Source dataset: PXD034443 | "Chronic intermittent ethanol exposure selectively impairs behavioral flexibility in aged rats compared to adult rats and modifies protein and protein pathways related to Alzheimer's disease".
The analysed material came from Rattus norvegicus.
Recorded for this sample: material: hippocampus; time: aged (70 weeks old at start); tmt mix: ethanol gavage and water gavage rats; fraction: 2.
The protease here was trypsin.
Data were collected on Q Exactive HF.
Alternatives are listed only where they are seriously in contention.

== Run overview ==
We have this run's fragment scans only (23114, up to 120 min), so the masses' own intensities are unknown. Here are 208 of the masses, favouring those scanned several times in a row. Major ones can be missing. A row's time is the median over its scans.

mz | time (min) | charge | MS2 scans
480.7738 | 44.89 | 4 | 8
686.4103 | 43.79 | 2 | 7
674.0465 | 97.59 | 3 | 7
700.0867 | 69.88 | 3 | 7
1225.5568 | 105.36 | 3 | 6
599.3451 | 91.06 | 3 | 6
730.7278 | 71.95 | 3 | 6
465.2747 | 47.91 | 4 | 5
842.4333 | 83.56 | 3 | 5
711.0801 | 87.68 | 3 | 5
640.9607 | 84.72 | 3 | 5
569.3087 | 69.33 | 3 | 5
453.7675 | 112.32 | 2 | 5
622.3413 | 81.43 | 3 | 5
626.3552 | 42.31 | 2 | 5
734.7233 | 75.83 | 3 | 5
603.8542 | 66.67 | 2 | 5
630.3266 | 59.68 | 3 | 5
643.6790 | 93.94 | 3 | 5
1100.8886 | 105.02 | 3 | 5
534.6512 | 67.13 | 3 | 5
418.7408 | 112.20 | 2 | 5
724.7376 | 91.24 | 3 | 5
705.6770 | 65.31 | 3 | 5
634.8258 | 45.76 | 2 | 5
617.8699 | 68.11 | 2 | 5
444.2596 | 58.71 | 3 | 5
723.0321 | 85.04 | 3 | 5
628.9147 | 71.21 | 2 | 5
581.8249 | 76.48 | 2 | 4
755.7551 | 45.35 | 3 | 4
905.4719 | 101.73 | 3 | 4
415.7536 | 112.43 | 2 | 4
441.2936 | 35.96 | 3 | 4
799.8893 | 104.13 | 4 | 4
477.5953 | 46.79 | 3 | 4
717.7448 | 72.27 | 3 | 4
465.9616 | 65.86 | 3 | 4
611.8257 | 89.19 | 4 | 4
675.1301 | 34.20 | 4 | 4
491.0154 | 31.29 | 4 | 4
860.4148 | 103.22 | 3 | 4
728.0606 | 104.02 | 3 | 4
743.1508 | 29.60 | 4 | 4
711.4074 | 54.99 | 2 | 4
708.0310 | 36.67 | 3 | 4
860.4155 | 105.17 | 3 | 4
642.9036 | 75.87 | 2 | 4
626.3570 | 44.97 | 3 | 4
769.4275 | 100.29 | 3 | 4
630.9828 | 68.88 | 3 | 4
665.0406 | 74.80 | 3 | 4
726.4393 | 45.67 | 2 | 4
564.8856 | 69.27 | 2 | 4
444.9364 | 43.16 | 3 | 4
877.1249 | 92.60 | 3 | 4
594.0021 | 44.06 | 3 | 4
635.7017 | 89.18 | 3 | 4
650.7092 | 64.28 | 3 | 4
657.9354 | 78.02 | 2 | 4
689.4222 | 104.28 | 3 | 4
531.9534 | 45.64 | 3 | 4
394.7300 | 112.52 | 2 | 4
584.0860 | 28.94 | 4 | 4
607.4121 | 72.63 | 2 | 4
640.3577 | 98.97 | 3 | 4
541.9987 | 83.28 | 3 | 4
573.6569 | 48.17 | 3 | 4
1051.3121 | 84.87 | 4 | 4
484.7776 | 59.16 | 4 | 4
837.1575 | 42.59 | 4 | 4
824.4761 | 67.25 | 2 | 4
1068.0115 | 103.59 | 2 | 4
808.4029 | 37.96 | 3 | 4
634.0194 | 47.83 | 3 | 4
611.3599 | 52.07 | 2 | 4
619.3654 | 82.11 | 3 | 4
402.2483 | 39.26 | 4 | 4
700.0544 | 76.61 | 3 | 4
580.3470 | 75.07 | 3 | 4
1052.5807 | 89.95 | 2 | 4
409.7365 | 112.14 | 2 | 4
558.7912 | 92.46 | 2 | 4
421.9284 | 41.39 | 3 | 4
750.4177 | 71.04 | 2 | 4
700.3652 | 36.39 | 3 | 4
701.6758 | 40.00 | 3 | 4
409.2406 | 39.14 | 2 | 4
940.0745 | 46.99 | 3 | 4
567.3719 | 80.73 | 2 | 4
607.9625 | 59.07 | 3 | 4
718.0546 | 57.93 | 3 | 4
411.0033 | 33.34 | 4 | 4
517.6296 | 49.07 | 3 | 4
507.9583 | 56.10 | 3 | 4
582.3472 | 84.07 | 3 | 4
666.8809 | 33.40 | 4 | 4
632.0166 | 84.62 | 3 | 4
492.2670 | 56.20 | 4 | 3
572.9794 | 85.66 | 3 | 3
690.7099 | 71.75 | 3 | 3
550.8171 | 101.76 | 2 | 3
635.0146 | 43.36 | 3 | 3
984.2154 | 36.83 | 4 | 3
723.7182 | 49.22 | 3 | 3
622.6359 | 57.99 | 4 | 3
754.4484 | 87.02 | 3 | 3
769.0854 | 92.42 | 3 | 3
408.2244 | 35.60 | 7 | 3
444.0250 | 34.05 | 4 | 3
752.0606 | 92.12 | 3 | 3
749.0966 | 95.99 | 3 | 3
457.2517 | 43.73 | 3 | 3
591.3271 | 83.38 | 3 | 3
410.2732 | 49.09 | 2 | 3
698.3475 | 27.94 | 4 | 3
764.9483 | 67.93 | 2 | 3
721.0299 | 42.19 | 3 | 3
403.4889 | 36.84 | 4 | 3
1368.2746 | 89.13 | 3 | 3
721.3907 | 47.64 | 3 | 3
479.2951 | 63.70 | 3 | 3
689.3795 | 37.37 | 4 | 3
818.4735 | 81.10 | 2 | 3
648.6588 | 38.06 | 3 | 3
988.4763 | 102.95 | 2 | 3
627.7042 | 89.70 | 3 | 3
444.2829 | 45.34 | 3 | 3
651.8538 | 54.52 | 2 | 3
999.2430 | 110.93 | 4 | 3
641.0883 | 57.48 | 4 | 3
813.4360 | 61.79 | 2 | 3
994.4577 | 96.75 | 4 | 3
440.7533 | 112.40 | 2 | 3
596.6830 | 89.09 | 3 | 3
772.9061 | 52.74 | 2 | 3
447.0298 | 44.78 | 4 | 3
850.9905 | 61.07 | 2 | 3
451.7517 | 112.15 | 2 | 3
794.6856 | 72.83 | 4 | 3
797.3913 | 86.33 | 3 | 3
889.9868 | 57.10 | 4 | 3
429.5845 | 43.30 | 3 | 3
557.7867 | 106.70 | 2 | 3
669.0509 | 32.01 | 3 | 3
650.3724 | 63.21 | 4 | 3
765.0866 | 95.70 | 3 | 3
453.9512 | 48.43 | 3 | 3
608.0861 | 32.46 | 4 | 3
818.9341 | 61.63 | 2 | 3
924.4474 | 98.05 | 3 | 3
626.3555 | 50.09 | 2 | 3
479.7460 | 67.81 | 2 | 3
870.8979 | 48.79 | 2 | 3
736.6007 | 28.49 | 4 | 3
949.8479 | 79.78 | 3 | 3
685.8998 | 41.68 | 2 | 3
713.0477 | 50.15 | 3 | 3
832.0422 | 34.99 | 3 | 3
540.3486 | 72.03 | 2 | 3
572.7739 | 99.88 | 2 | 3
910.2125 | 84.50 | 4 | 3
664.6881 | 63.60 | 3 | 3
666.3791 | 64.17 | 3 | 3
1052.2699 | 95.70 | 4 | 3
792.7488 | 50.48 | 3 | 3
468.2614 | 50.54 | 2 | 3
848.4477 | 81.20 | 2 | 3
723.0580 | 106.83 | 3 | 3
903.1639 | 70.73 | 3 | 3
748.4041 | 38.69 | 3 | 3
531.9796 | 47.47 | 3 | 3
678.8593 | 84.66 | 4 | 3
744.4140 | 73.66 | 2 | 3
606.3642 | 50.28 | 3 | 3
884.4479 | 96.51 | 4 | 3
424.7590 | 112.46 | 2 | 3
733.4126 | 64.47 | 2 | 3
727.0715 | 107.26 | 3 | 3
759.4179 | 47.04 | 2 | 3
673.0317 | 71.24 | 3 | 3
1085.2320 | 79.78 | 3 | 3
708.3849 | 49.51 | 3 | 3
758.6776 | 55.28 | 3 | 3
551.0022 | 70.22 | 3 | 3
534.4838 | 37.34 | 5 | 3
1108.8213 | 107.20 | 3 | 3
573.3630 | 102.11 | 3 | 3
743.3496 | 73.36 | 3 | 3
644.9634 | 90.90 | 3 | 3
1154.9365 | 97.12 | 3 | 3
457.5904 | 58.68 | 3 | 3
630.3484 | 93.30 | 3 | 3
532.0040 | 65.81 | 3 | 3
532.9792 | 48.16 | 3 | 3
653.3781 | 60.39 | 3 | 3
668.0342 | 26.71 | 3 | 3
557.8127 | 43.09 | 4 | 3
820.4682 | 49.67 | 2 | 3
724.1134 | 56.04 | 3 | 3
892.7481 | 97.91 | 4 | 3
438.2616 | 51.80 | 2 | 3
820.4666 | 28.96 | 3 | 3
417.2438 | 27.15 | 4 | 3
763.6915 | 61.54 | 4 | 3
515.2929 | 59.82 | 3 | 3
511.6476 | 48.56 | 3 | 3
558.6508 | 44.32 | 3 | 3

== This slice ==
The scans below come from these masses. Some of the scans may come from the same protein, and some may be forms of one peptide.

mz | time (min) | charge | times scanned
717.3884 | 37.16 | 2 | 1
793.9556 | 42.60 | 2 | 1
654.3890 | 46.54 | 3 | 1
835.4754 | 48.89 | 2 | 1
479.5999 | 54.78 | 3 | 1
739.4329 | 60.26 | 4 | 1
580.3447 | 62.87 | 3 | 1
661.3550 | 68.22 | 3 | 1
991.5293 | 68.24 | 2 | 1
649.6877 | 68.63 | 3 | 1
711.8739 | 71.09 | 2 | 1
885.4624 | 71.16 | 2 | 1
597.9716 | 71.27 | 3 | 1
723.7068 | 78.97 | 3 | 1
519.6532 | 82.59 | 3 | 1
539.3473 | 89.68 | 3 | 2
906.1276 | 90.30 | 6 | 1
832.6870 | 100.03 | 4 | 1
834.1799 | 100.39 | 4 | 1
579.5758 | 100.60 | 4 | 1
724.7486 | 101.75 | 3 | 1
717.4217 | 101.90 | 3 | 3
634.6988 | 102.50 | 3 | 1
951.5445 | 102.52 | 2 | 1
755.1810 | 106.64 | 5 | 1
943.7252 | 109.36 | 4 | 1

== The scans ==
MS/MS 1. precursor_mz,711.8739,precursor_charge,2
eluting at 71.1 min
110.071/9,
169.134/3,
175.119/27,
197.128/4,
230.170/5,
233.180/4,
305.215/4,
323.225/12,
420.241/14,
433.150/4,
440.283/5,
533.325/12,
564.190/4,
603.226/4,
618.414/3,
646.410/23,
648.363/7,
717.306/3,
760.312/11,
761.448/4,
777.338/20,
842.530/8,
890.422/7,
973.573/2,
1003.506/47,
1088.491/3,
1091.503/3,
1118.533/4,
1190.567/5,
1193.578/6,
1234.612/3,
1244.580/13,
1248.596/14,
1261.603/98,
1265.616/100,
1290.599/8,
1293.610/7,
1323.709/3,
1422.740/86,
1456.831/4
Fragment ions: 175.119 is y1+, 777.338 is y6+, 890.422 is y7+, 1003.506 is y8+, 420.241 is b1+, 533.325 is b2+, 646.410 is b3+, 842.530 is b5+, 973.573 is b6+, 433.150 is y3-NH3+, 564.190 is y4-NH3+, 760.312 is y6-NH3+, 618.414 is a3+, 1422.740 is precursor+, 603.226 is PVMC[+57.0215]D internal, 305.215 is whole tag
Hits:
#1 [+304.2071]-DLLPVMC[+57.0215]DR: 0.99
From: Ubiquitin carboxyl-terminal hydrolase 7 (Usp7, Q4VSI4)

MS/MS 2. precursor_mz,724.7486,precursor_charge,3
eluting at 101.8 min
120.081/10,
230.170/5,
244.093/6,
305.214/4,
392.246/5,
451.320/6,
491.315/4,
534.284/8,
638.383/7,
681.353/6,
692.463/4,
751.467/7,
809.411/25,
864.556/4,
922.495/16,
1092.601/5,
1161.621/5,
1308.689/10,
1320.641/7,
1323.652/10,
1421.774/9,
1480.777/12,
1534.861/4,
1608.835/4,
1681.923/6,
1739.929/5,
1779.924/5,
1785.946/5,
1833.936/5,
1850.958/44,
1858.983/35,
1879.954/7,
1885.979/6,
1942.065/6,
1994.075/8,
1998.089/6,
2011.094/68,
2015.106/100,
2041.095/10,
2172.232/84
Fragment ions: 451.320 is y1+, 692.463 is y3+, 1161.621 is y7+, 1308.689 is y8+, 1421.774 is y9+, 1534.861 is y10+, 1681.923 is y11+, 392.246 is b1+, 491.315 is b2+, 638.383 is b3+, 751.467 is b4+, 864.556 is b5+, 1480.777 is b10+, 1608.835 is b11+, 2172.232 is precursor+, 120.081 is immonium F, 305.214 is whole tag
Hits:
#1 [+304.2071]-SVFIIFFQGDQLK[+304.2071], carrying a sodium ion in place of a proton (+21.982 Da) at an undetermined site: 0.90
From: V-type proton ATPase 116 kDa subunit a 1 (Atp6v0a1, P25286)

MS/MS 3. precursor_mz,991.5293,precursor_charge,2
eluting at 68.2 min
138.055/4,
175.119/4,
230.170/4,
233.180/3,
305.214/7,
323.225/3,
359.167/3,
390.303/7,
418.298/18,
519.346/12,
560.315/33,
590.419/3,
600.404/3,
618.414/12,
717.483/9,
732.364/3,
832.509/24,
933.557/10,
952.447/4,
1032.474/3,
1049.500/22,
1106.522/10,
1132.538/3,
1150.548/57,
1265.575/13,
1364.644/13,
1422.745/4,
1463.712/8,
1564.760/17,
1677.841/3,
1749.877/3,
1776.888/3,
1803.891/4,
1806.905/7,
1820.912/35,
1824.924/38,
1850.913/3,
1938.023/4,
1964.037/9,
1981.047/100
Fragment ions: 175.119 is y1+, 560.315 is y5+, 732.364 is y7+, 952.447 is y9+, 1049.500 is y10+, 1150.548 is y11+, 1265.575 is y12+, 1364.644 is y13+, 1463.712 is y14+, 1564.760 is y15+, 418.298 is b1+, 519.346 is b2+, 618.414 is b3+, 717.483 is b4+, 832.509 is b5+, 933.557 is b6+, 1422.745 is b11+, 359.167 is y3-NH3+, 1032.474 is y10-NH3+, 1132.538 is y11-H2O+, 600.404 is b3-H2O+, 390.303 is a1+, 590.419 is a3+, 305.214 is whole tag
Hits:
#1 [+304.2071]-LTVVDTPGYGDAINSR: 0.99
From: Septin-2 (Septin2, Q91Y81)

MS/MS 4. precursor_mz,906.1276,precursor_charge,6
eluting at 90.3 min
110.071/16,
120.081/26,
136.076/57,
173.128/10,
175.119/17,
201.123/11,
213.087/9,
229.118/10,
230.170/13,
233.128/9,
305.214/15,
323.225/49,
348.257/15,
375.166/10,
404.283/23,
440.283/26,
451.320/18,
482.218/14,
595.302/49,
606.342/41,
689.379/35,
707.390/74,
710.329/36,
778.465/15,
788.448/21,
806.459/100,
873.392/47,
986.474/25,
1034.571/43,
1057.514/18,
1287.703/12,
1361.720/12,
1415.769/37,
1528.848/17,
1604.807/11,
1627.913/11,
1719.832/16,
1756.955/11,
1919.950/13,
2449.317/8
Fragment ions: none
Hits: unassigned

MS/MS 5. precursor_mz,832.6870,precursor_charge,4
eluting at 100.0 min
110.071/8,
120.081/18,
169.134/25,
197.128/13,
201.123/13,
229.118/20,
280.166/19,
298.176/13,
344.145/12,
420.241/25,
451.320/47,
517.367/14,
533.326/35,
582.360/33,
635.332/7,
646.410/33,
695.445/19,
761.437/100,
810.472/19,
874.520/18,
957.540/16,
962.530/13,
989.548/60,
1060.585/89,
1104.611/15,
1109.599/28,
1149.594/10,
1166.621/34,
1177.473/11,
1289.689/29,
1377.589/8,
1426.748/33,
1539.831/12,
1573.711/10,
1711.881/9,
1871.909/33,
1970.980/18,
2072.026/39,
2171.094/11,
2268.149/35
Fragment ions: 451.320 is y1+, 582.360 is y2+, 695.445 is y3+, 810.472 is y4+, 957.540 is y5+, 1104.611 is y6+, 1289.689 is y8+, 1426.748 is y9+, 1539.831 is y10+, 1711.881 is y12+, 1871.909 is y13+, 1970.980 is y14+, 2072.026 is y15+, 2171.094 is y16+, 2268.149 is y17+, 420.241 is b1+, 533.326 is b2+, 646.410 is b3+, 761.437 is b4+, 874.520 is b5+, 989.548 is b6+, 1060.585 is b7+, 169.134 is PV-CO internal, 197.128 is PV internal, 201.123 is VT internal, 229.118 is LD internal, 280.166 is PVT-H2O internal, 298.176 is PVT internal, 344.145 is DID internal, 110.071 is immonium H, 120.081 is immonium F
Hits:
#1 [+304.2071]-N[+0.9840]LLDIDAPVTVC[+57.0215]GDIHGQFFDLMK[+304.2071]: 0.99
From: Protein phosphatase 3 catalytic subunit alpha (Ppp3ca, P63329)

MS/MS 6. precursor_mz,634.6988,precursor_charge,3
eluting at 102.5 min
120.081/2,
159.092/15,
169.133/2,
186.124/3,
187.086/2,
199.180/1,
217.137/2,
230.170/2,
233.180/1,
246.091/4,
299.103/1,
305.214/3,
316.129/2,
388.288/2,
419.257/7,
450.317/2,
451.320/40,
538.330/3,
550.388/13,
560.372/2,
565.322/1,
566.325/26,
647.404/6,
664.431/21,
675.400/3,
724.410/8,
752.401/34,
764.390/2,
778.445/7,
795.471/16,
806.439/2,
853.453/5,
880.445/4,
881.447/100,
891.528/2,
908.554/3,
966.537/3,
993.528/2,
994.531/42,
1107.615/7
Fragment ions: 451.320 is y1+, 550.388 is y2+, 664.431 is y3+, 795.471 is y4+, 908.554 is y5+, 419.257 is b1+, 566.325 is b2+, 752.401 is b3+, 881.447 is b4+, 994.531 is b5+, 1107.615 is b6+, 647.404 is y3-NH3+, 778.445 is y4-NH3+, 891.528 is y5-NH3+, 538.330 is a2+, 724.410 is a3+, 853.453 is a4+, 966.537 is a5+, 246.091 is MN internal, 316.129 is WE internal, 120.081 is immonium F, 159.092 is immonium W, 305.214 is whole tag
Hits:
#1 [+304.2071]-NFWELLMNVK[+304.2071]: 0.99
From: Integral membrane protein 2C (Itm2c, Q5PQL7)

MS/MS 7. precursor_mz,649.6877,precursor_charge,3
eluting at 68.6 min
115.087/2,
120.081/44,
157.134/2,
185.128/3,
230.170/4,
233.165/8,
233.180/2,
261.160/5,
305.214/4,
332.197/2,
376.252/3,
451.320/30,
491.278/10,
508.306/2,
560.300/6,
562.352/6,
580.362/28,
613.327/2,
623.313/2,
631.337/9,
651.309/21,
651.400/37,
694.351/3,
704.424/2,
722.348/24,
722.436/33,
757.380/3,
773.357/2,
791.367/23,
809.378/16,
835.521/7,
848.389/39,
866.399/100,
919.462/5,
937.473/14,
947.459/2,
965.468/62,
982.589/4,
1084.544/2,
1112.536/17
Fragment ions: 451.320 is y1+, 580.362 is y2+, 651.400 is y3+, 722.436 is y4+, 835.521 is y5+, 982.589 is y6+, 376.252 is b1+, 491.278 is b2+, 651.309 is b3+, 722.348 is b4+, 809.378 is b5+, 866.399 is b6+, 965.468 is b7+, 1112.536 is b8+, 562.352 is y2-H2O+, 704.424 is y4-H2O+, 791.367 is b5-H2O+, 848.389 is b6-H2O+, 947.459 is b7-H2O+, 623.313 is a3+, 694.351 is a4+, 937.473 is a7+, 1084.544 is a8+, 157.134 is LA-CO internal, 185.128 is LA internal, 233.165 is FL-CO internal, 261.160 is FL internal, 332.197 is FLA internal, 120.081 is immonium F, 305.214 is whole tag
Hits:
#1 [+304.2071]-ADC[+57.0215]ASGVFLAAEK[+304.2071]: 0.99
From: AP-1 complex subunit gamma (Ap1g1, A0A8I5Y697)

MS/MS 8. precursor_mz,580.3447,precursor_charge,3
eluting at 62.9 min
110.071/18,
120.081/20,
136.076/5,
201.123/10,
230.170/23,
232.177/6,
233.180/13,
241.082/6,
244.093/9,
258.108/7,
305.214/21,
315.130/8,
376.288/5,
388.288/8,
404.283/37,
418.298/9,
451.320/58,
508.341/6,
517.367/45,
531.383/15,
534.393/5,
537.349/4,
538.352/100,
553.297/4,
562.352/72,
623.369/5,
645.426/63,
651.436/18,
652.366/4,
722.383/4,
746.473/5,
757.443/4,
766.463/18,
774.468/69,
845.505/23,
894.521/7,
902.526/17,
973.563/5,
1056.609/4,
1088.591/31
Fragment ions: 451.320 is y1+, 538.352 is y2+, 651.436 is y3+, 766.463 is y4+, 894.521 is y6+, 404.283 is b1+, 517.367 is b2+, 645.426 is b3+, 774.468 is b4+, 845.505 is b5+, 902.526 is b6+, 973.563 is b7+, 1088.591 is b8+, 757.443 is b4-NH3+, 376.288 is a1+, 746.473 is a4+, 201.123 is IS internal, 244.093 is GAD internal, 258.108 is QE internal, 315.130 is AGAD internal, 305.214 is whole tag
Hits:
#1 [+304.2071]-VLQEAGADISK[+304.2071]: 0.99
From: N-acetyltaurine hydrolase (Pter, Q63530)

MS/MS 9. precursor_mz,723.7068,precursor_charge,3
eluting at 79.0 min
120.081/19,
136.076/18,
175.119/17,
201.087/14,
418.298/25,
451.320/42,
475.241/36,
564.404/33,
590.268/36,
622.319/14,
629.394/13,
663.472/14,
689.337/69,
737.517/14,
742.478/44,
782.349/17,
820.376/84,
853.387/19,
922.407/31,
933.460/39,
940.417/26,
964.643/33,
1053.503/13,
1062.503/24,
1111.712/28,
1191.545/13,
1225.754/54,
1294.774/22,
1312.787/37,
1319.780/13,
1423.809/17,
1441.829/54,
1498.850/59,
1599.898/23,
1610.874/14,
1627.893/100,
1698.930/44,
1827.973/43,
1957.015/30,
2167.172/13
Fragment ions: 451.320 is y1+, 564.404 is y2+, 663.472 is y3+, 622.319 is b3+, 782.349 is b4+, 853.387 is b5+, 940.417 is b6+, 1053.503 is b7+, 922.407 is b6-H2O+, 136.076 is immonium Y
Hits:
#1 [+304.2071]-ADMC[+57.0215]ASLC[+57.0215]YEVLK[+304.2071] as its M+1 isotope: 0.99
From: Dedicator of cytokinesis 9 (Dock9, F1LSM8)

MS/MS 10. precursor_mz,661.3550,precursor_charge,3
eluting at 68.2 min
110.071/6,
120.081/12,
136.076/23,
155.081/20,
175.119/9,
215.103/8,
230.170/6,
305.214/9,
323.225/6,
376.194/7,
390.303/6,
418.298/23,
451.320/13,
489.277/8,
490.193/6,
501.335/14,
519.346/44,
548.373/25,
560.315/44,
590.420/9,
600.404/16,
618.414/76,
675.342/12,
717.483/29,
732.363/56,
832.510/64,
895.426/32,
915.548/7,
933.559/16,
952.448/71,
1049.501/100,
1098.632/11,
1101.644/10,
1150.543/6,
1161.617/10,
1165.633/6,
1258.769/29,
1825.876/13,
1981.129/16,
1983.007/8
The same neutral mass as scan 3, at another charge and at about the same time. Shared peaks include scan 3's b5+, b6+, y1+, y5+, y7+, y9+, y10+ and y11+.
Fragment ions: 175.119 is y1+, 376.194 is y3+, 489.277 is y4+, 560.315 is y5+, 675.342 is y6+, 732.363 is y7+, 895.426 is y8+, 952.448 is y9+, 1049.501 is y10+, 1150.543 is y11+, 418.298 is b1+, 519.346 is b2+, 618.414 is b3+, 717.483 is b4+, 832.510 is b5+, 933.559 is b6+, 501.335 is b2-H2O+, 600.404 is b3-H2O+, 915.548 is b6-H2O+, 390.303 is a1+, 590.420 is a3+, 155.081 is PG internal, 215.103 is VD internal, 490.193 is PGYGD internal, 136.076 is immonium Y, 305.214 is whole tag
Hits:
#1 [+304.2071]-LTVVDTPGYGDAINSR: 0.99
From: Septin-2 (Septin2, Q91Y81)

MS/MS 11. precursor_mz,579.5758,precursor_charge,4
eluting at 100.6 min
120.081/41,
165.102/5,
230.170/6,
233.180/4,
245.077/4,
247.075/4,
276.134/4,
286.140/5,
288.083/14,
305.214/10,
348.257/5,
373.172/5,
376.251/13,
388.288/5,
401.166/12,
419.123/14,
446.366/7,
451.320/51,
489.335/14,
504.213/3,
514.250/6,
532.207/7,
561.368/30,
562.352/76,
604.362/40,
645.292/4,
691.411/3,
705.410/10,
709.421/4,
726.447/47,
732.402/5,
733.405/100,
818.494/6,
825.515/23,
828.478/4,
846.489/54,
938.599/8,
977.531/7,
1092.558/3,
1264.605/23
Fragment ions: 451.320 is y1+, 726.447 is y3+, 825.515 is y4+, 938.599 is y5+, 376.251 is b1+, 489.335 is b2+, 604.362 is b3+, 733.405 is b4+, 846.489 is b5+, 977.531 is b6+, 1092.558 is b7+, 1264.605 is b9+, 561.368 is y2-H2O+, 562.352 is y2-NH3+, 709.421 is y3-NH3+, 828.478 is b5-H2O+, 348.257 is a1+, 705.410 is a4+, 818.494 is a5+, 245.077 is DE internal, 247.075 is MD internal, 276.134 is FQ internal, 286.140 is GDI internal, 288.083 is DGD internal, 401.166 is DGDI internal, 419.123 is MDGD internal, 120.081 is immonium F, 305.214 is whole tag
Hits:
#1 [+304.2071]-ALDELMDGDIIVFQK[+304.2071]: 0.99
From: Ubiquitin carboxyl-terminal hydrolase 7 (Usp7, Q4VSI4)

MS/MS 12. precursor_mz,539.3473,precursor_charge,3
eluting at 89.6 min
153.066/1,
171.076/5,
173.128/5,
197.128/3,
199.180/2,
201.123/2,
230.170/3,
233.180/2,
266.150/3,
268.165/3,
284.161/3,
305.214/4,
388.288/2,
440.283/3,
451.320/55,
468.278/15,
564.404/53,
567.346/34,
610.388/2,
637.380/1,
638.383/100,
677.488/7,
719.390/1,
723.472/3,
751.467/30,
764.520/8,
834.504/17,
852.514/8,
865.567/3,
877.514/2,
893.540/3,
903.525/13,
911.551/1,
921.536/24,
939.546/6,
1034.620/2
Fragment ions: 451.320 is y1+, 564.404 is y2+, 677.488 is y3+, 764.520 is y4+, 865.567 is y5+, 468.278 is b1+, 567.346 is b2+, 638.383 is b3+, 751.467 is b4+, 852.514 is b5+, 939.546 is b6+, 834.504 is b5-H2O+, 921.536 is b6-H2O+, 1034.620 is b7-H2O+, 440.283 is a1+, 610.388 is a3+, 723.472 is a4+, 911.551 is a6+, 173.128 is SL-CO internal, 201.123 is SL internal, 305.214 is whole tag
Hits:
#1 [+304.2071]-YVALTSLLK[+304.2071]: 0.99
From: AP-1 complex subunit gamma (Ap1g1, A0A8I5Y697)

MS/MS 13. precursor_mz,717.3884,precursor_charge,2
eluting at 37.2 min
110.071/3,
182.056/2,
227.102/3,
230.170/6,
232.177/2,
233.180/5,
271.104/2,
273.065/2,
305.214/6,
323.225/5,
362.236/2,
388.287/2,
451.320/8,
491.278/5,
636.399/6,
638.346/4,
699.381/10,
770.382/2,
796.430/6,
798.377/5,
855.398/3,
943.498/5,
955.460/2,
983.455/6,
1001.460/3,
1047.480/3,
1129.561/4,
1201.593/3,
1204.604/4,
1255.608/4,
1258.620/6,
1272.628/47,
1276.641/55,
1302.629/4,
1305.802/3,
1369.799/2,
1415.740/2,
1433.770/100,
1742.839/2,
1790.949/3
Fragment ions: 451.320 is y1+, 636.399 is y3+, 796.430 is y4+, 943.498 is y5+, 362.236 is b1+, 491.278 is b2+, 638.346 is b3+, 798.377 is b4+, 855.398 is b5+, 983.455 is b6+, 770.382 is a4+, 955.460 is a6+, 1433.770 is precursor+, 305.214 is whole tag
Hits:
#1 [+304.2071]-GEFC[+57.0215]GQK[+304.2071]: 0.90
From: Choline transporter-like protein (Slc44a2, A0A8I6G961)

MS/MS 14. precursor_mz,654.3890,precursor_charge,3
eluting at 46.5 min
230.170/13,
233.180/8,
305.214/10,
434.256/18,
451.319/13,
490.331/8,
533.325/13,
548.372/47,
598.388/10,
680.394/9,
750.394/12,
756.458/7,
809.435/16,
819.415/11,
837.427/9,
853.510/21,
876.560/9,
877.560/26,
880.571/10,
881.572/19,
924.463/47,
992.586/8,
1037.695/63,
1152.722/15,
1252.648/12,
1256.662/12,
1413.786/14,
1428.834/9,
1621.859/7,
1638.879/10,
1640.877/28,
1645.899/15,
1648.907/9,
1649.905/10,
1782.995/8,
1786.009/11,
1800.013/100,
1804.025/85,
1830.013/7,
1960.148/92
Fragment ions: 451.319 is y1+, 548.372 is y2+, 1037.695 is y4+, 1152.722 is y5+, 1428.834 is y7+, 434.256 is b1+, 533.325 is b2+, 680.394 is b3+, 809.435 is b4+, 924.463 is b5+, 1413.786 is b7+, 305.214 is whole tag
Hits:
#1 [+304.2071]-EVFEN[+0.9840]GK[+304.2071]PK[+304.2071]: 0.99
From: Serine/threonine-protein phosphatase (Ppp3cc, E2CWF0)

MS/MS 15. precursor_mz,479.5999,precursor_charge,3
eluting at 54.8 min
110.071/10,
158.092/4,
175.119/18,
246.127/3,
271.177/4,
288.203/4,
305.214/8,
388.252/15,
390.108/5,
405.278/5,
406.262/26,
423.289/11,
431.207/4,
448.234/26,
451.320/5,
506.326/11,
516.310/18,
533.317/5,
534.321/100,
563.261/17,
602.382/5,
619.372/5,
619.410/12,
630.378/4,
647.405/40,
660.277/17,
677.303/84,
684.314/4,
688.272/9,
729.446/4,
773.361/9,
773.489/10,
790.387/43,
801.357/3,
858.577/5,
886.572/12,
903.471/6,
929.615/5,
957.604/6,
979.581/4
Fragment ions: 175.119 is y1+, 288.203 is y2+, 448.234 is y3+, 563.261 is y4+, 677.303 is y5+, 790.387 is y6+, 903.471 is y7+, 406.262 is b1+, 534.321 is b2+, 647.405 is b3+, 158.092 is y1-NH3+, 271.177 is y2-NH3+, 431.207 is y3-NH3+, 660.277 is y5-NH3+, 773.361 is y6-NH3+, 516.310 is b2-H2O+, 630.378 is b3-NH3+, 506.326 is a2+, 619.410 is a3+, 390.108 is NDC[+57.0215] internal, 305.214 is whole tag
Hits:
#1 [+304.2071]-TQILNDC[+57.0215]LR: 0.99
From: Dedicator of cytokinesis 9 (Dock9, F1LSM8)

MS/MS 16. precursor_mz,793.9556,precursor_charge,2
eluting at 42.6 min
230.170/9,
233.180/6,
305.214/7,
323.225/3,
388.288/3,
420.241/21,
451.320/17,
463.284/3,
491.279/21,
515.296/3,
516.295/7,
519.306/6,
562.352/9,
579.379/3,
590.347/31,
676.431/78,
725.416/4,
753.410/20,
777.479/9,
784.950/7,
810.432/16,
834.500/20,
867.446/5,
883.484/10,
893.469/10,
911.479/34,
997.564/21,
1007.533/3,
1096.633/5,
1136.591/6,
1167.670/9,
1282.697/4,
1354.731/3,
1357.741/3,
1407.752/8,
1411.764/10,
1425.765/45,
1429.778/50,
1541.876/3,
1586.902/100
Fragment ions: 451.320 is y1+, 579.379 is y2+, 676.431 is y3+, 777.479 is y4+, 834.500 is y5+, 997.564 is y6+, 1096.633 is y7+, 1167.670 is y8+, 420.241 is b1+, 491.279 is b2+, 590.347 is b3+, 753.410 is b4+, 810.432 is b5+, 911.479 is b6+, 1136.591 is b8+, 893.469 is b6-H2O+, 463.284 is a2+, 562.352 is a3+, 725.416 is a4+, 883.484 is a6+, 784.950 is precursor-H2O++, 1586.902 is precursor+, 305.214 is whole tag
Hits:
#1 [+304.2071]-DAVYGTPQK[+304.2071]: 0.99
From: Choline transporter-like protein (Slc44a2, A0A8I6G961)

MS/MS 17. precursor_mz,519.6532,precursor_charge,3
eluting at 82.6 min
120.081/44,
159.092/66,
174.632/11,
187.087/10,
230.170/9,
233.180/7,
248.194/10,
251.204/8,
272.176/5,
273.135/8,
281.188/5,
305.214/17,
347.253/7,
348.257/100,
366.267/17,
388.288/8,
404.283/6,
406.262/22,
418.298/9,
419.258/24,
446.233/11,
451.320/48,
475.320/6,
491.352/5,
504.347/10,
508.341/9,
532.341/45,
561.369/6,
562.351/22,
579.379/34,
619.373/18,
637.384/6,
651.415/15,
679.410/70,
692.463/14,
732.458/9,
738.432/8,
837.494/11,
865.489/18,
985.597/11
Fragment ions: 451.320 is y1+, 579.379 is y2+, 692.463 is y3+, 419.258 is b1+, 532.341 is b2+, 679.410 is b3+, 865.489 is b4+, 561.369 is y2-H2O+, 562.351 is y2-NH3+, 504.347 is a2+, 651.415 is a3+, 837.494 is a4+, 120.081 is immonium F, 159.092 is immonium W, 305.214 is whole tag
Hits:
#1 [+304.2071]-NLFWIQK[+304.2071]: 0.99
From: N-acetyltaurine hydrolase (Pter, Q63530)

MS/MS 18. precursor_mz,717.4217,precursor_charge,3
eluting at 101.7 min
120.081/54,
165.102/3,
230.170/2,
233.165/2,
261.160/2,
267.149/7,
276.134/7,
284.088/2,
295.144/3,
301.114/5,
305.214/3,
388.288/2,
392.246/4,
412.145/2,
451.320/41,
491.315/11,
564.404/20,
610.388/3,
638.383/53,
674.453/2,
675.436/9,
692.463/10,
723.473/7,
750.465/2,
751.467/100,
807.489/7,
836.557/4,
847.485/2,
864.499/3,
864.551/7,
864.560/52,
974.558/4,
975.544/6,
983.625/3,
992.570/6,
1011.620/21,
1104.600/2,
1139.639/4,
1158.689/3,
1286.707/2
Against scan 2, the neutral mass is about 21.98 Da lighter. The peaks in common include scan 2's b1+, b2+, b3+, b4+, b5+, y1+ and y3+. Moved by the same mass: scan 2's y7+ to 1139.639, y8+ to 1286.707.
Fragment ions: 451.320 is y1+, 564.404 is y2+, 692.463 is y3+, 807.489 is y4+, 992.570 is y6+, 1139.639 is y7+, 1286.707 is y8+, 392.246 is b1+, 491.315 is b2+, 638.383 is b3+, 751.467 is b4+, 864.551 is b5+, 1011.620 is b6+, 1158.689 is b7+, 674.453 is y3-H2O+, 675.436 is y3-NH3+, 847.485 is y5-NH3+, 974.558 is y6-H2O+, 975.544 is y6-NH3+, 610.388 is a3+, 723.473 is a4+, 836.557 is a5+, 983.625 is a6+, 233.165 is FI-CO internal, 261.160 is FI internal, 267.149 is FF-CO internal, 276.134 is FQ internal, 295.144 is FF internal, 301.114 is QGD internal, 120.081 is immonium F, 305.214 is whole tag
Hits:
#1 [+304.2071]-SVFIIFFQGDQLK[+304.2071]: 0.99
From: V-type proton ATPase 116 kDa subunit a 1 (Atp6v0a1, P25286)

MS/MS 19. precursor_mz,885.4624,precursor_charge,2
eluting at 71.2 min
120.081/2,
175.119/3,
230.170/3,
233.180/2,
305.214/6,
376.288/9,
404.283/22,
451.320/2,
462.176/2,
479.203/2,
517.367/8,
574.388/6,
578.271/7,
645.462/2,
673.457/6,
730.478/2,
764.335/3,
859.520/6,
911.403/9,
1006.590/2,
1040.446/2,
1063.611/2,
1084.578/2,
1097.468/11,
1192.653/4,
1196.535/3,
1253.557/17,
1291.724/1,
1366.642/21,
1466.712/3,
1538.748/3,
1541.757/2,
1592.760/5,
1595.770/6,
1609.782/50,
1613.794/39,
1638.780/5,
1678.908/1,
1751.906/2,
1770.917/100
Fragment ions: 175.119 is y1+, 479.203 is y4+, 578.271 is y5+, 764.335 is y7+, 911.403 is y8+, 1040.446 is y9+, 1097.468 is y10+, 1196.535 is y11+, 1253.557 is y12+, 1366.642 is y13+, 404.283 is b1+, 517.367 is b2+, 574.388 is b3+, 673.457 is b4+, 730.478 is b5+, 859.520 is b6+, 1006.590 is b7+, 1063.611 is b8+, 1192.653 is b9+, 1291.724 is b10+, 462.176 is y4-NH3+, 376.288 is a1+, 645.462 is a4+, 120.081 is immonium F, 305.214 is whole tag
Hits:
#1 [+304.2071]-VIGVGEFGEVC[+57.0215]SGR: 0.99
From: receptor protein-tyrosine kinase (Epha4, D3ZZK3)

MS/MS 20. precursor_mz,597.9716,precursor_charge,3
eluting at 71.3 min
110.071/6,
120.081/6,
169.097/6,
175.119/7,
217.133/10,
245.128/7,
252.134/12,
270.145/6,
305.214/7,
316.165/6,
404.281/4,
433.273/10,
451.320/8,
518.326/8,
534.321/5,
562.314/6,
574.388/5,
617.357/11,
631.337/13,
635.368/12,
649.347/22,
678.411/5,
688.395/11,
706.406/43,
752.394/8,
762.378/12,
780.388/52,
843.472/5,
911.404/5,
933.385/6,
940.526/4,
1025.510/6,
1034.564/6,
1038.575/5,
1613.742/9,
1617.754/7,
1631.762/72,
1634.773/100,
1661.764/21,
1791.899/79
Fragment ions: 175.119 is y1+, 933.385 is y8+, 404.281 is b1+, 574.388 is b3+, 1791.899 is precursor+, 120.081 is immonium F, 305.214 is whole tag
Hits:
#1 [+304.2071]-VIGVGEFGEVC[+57.0215]SGR and a sodium ion in place of a proton (+21.982 Da), position not fixed by the fragments: 0.40
From: receptor protein-tyrosine kinase (Epha4, D3ZZK3), if the peptide is right

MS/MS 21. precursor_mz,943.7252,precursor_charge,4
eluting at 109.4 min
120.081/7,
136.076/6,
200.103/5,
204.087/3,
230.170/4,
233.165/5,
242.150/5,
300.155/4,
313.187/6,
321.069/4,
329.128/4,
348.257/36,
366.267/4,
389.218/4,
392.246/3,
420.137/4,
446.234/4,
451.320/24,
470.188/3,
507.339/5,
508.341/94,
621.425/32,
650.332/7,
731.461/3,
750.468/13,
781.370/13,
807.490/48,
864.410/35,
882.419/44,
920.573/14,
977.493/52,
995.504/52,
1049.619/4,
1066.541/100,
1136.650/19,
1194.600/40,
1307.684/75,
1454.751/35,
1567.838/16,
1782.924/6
Fragment ions: 451.320 is y1+, 508.341 is y2+, 621.425 is y3+, 750.468 is y4+, 807.490 is y5+, 920.573 is y6+, 1049.619 is y7+, 1136.650 is y8+, 392.246 is b1+, 650.332 is b3+, 781.370 is b4+, 882.419 is b5+, 995.504 is b6+, 1066.541 is b7+, 1194.600 is b8+, 1307.684 is b9+, 1454.751 is b10+, 1567.838 is b11+, 1782.924 is b13+, 864.410 is b5-H2O+, 977.493 is b6-H2O+, 200.103 is AQ internal, 242.150 is QL internal, 300.155 is ELG internal, 313.187 is LAQ internal, 321.069 is C[+57.0215]C[+57.0215] internal, 389.218 is QLF internal, 420.137 is C[+57.0215]C[+57.0215]V internal, 120.081 is immonium F, 136.076 is immonium Y
Hits:
#1 [+304.2071]-SEEMTLAQLFLQSEAAYC[+57.0215]C[+57.0215]VSELGELGK[+304.2071]: 0.99
From: a variant or close relative of V-type proton ATPase 116 kDa subunit a 1 (Atp6v0a1, P25286)

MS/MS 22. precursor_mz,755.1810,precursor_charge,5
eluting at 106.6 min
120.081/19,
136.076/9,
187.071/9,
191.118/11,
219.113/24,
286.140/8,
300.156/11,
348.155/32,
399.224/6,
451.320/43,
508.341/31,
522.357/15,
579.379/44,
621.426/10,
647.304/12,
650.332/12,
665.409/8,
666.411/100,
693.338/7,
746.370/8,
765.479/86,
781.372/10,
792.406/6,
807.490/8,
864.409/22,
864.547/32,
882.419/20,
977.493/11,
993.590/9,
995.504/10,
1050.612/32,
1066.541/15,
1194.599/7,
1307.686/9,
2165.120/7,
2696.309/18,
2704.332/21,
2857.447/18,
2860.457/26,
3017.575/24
Same neutral mass as scan 21, at another charge, but 3 min earlier. Shared peaks include that scan's b6+, b7+, b8+, b9+, y1+, y2+, y3+ and y5+.
Fragment ions: 451.320 is y1+, 508.341 is y2+, 621.426 is y3+, 807.490 is y5+, 650.332 is b3+, 781.372 is b4+, 882.419 is b5+, 995.504 is b6+, 1066.541 is b7+, 1194.599 is b8+, 1307.686 is b9+, 864.409 is b5-H2O+, 977.493 is b6-H2O+, 300.156 is ELG internal, 120.081 is immonium F, 136.076 is immonium Y
Hits:
#1 [+304.2071]-SEEMTLAQLFLQSEAAYC[+57.0215]C[+57.0215]VSELGELGK[+304.2071]: 0.90
From: a variant or close relative of V-type proton ATPase 116 kDa subunit a 1 (Atp6v0a1, P25286)

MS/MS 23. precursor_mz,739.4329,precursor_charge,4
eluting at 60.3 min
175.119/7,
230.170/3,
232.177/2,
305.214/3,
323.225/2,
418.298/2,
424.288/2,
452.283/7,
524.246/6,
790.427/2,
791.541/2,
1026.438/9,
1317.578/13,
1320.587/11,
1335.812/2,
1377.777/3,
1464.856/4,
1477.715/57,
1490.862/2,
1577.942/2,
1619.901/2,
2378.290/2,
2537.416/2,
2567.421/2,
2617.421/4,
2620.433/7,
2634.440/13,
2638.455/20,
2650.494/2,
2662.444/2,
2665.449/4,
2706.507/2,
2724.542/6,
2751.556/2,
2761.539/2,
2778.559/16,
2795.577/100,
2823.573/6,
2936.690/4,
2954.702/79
Fragment ions: 175.119 is y1+, 791.541 is y4+, 1377.777 is y9+, 1490.862 is y10+, 1619.901 is y11+, 2537.416 is y16+, 418.298 is b1+, 790.427 is b4+, 1335.812 is b6+, 1464.856 is b7+, 1577.942 is b8+, 452.283 is y5-NH3++, 2954.702 is precursor+, 305.214 is whole tag
Hits:
#1 [+304.2071]-IENELK[+304.2071]EINTNQEALK[+304.2071]R: 0.90
From: V-type proton ATPase 116 kDa subunit a 1 (Atp6v0a1, P25286)

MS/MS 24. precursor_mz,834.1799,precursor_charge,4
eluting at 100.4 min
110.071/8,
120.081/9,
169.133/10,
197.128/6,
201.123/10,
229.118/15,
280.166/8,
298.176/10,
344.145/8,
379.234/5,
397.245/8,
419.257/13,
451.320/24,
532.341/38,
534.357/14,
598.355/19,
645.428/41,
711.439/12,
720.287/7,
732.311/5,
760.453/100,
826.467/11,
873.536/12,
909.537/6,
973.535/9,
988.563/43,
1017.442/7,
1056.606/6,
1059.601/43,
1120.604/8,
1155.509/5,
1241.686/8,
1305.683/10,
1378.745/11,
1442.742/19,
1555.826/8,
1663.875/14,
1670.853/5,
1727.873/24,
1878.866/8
Fragment ions: 451.320 is y1+, 598.355 is y2+, 711.439 is y3+, 826.467 is y4+, 973.535 is y5+, 1120.604 is y6+, 1305.683 is y8+, 1442.742 is y9+, 1555.826 is y10+, 1670.853 is y11+, 1727.873 is y12+, 1878.866 is y13+, 419.257 is b1+, 532.341 is b2+, 645.428 is b3+, 760.453 is b4+, 873.536 is b5+, 988.563 is b6+, 1059.601 is b7+, 534.357 is y2-CH4SO+, 909.537 is y5-CH4SO+, 1056.606 is y6-CH4SO+, 1241.686 is y8-CH4SO+, 1378.745 is y9-CH4SO+, 1663.875 is y12-CH4SO+, 169.133 is PV-CO internal, 197.128 is PV internal, 201.123 is VT internal, 229.118 is LD internal, 280.166 is PVT-H2O internal, 298.176 is PVT internal, 344.145 is DID internal, 397.245 is PVTV internal, 110.071 is immonium H, 120.081 is immonium F
Hits:
#1 [+304.2071]-NLLDIDAPVTVC[+47.9847]GDIHGQFFDLM[+15.9949]K[+304.2071]: 0.85
From: Protein phosphatase 3 catalytic subunit alpha (Ppp3ca, P63329)

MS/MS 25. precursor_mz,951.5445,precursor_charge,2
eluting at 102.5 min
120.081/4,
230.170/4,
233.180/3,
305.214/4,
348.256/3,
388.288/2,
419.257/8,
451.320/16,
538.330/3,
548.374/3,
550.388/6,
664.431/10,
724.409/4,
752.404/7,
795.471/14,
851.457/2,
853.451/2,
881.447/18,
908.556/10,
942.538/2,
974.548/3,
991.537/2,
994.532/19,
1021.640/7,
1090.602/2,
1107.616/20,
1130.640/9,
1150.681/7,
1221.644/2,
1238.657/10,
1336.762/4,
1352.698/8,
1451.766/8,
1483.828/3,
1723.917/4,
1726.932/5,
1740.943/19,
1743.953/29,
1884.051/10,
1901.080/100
Same neutral mass as scan 6, in a different charge state and at about the same time. Shared peaks include scan 6's b4+, b5+, b6+, y1+, y2+, y3+, y4+ and y5+.
Fragment ions: 451.320 is y1+, 550.388 is y2+, 664.431 is y3+, 795.471 is y4+, 908.556 is y5+, 1021.640 is y6+, 1150.681 is y7+, 1336.762 is y8+, 1483.828 is y9+, 419.257 is b1+, 752.404 is b3+, 881.447 is b4+, 994.532 is b5+, 1107.616 is b6+, 1238.657 is b7+, 1352.698 is b8+, 1451.766 is b9+, 538.330 is a2+, 724.409 is a3+, 853.451 is a4+, 942.538 is precursor-H2O++, 120.081 is immonium F, 305.214 is whole tag
Hits:
#1 [+304.2071]-NFWELLMNVK[+304.2071]: 0.99
From: Integral membrane protein 2C (Itm2c, Q5PQL7)

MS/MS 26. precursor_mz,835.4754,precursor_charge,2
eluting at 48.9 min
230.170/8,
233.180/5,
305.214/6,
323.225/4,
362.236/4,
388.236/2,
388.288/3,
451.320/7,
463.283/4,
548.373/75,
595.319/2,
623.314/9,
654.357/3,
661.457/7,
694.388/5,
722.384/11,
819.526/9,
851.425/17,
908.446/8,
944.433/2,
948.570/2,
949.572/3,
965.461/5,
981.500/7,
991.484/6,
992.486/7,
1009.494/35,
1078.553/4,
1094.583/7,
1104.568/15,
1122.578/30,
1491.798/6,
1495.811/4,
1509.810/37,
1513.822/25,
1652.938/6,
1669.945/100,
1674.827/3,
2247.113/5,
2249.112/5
Fragment ions: 451.320 is y1+, 548.373 is y2+, 661.457 is y3+, 819.526 is y5+, 948.570 is y6+, 362.236 is b1+, 463.283 is b2+, 623.314 is b3+, 722.384 is b4+, 851.425 is b5+, 908.446 is b6+, 1009.494 is b7+, 1122.578 is b8+, 991.484 is b7-H2O+, 1104.568 is b8-H2O+, 595.319 is a3+, 694.388 is a4+, 981.500 is a7+, 1094.583 is a8+, 1669.945 is precursor+, 305.214 is whole tag, 992.486 is b7-H2O+ iso1
Hits:
#1 [+304.2071]-GTC[+57.0215]VEGTIPK[+304.2071]: 0.99
From: Ubiquitin carboxyl-terminal hydrolase 7 (Usp7, Q4VSI4)

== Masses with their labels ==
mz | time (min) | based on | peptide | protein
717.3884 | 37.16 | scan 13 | [+304.2071]-GEFC[+57.0215]GQK[+304.2071] | Slc44a2
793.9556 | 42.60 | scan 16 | [+304.2071]-DAVYGTPQK[+304.2071] | Slc44a2
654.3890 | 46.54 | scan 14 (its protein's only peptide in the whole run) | [+304.2071]-EVFEN[+0.9840]GK[+304.2071]PK[+304.2071] | Ppp3cc (rests on one peptide)
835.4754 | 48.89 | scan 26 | [+304.2071]-GTC[+57.0215]VEGTIPK[+304.2071] | Usp7
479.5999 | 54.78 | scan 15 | [+304.2071]-TQILNDC[+57.0215]LR | Dock9
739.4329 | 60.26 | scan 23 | [+304.2071]-IENELK[+304.2071]EINTNQEALK[+304.2071]R | Atp6v0a1
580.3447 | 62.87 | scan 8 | [+304.2071]-VLQEAGADISK[+304.2071] | Pter
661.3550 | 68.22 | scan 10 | [+304.2071]-LTVVDTPGYGDAINSR | Septin2
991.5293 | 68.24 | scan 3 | [+304.2071]-LTVVDTPGYGDAINSR | Septin2
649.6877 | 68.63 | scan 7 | [+304.2071]-ADC[+57.0215]ASGVFLAAEK[+304.2071] | Ap1g1
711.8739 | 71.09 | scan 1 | [+304.2071]-DLLPVMC[+57.0215]DR | Usp7
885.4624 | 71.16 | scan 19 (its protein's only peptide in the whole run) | [+304.2071]-VIGVGEFGEVC[+57.0215]SGR | Epha4 (rests on one peptide)
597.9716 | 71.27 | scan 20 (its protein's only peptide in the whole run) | [+304.2071]-VIGVGEFGEVC[+57.0215]SGR + a sodium ion in place of a proton (+21.982 Da) (site open) (only a guess) | Epha4, if the peptide is right (rests on one peptide)
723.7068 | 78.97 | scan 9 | [+304.2071]-ADMC[+57.0215]ASLC[+57.0215]YEVLK[+304.2071] as its M+1 isotope | Dock9
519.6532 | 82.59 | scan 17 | [+304.2071]-NLFWIQK[+304.2071] | Pter
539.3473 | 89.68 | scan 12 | [+304.2071]-YVALTSLLK[+304.2071] | Ap1g1
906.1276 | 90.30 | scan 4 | unknown | -
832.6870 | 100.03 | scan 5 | [+304.2071]-N[+0.9840]LLDIDAPVTVC[+57.0215]GDIHGQFFDLMK[+304.2071] | Ppp3ca
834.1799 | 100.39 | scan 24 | [+304.2071]-NLLDIDAPVTVC[+47.9847]GDIHGQFFDLM[+15.9949]K[+304.2071] | Ppp3ca
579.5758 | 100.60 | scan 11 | [+304.2071]-ALDELMDGDIIVFQK[+304.2071] | Usp7
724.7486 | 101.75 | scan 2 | [+304.2071]-SVFIIFFQGDQLK[+304.2071], carrying a sodium ion in place of a proton (+21.982 Da) at an undetermined site | Atp6v0a1
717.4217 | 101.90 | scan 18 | [+304.2071]-SVFIIFFQGDQLK[+304.2071] | Atp6v0a1
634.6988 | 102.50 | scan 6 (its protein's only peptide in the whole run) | [+304.2071]-NFWELLMNVK[+304.2071] | Itm2c (rests on one peptide)
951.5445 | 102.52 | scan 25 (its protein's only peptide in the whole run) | [+304.2071]-NFWELLMNVK[+304.2071] | Itm2c (rests on one peptide)
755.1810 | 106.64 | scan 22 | [+304.2071]-SEEMTLAQLFLQSEAAYC[+57.0215]C[+57.0215]VSELGELGK[+304.2071] | a variant or close relative of Atp6v0a1
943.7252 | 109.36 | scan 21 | [+304.2071]-SEEMTLAQLFLQSEAAYC[+57.0215]C[+57.0215]VSELGELGK[+304.2071] | a variant or close relative of Atp6v0a1

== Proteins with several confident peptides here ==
- Scans 1, 11 and 26: 3 peptides of Ubiquitin carboxyl-terminal hydrolase 7 (Usp7, Q4VSI4). These scans cover residues 314-323, 716-724 and 757-771 of its 1103 residues.
- Scans 2, 18, 21, 22 and 23: 3 peptides of V-type proton ATPase 116 kDa subunit a 1 (Atp6v0a1, P25286) or of its close relatives.
- Scans 7 and 12: 2 peptides of AP-1 complex subunit gamma (Ap1g1, A0A8I5Y697). These scans cover residues 354-362 and 426-438 of its 850 residues.
- Scans 8 and 17: 2 peptides of N-acetyltaurine hydrolase (Pter, Q63530). These scans cover residues 56-62 and 215-225 of its 349 residues.
- Scans 9 and 15: 2 peptides of Dedicator of cytokinesis 9 (Dock9, F1LSM8). These scans cover residues 62-70 and 1492-1504 of its 2116 residues.
- Scans 13 and 16: 2 peptides of Choline transporter-like protein (Slc44a2, A0A8I6G961). These scans cover residues 7-15 and 69-75 of its 709 residues.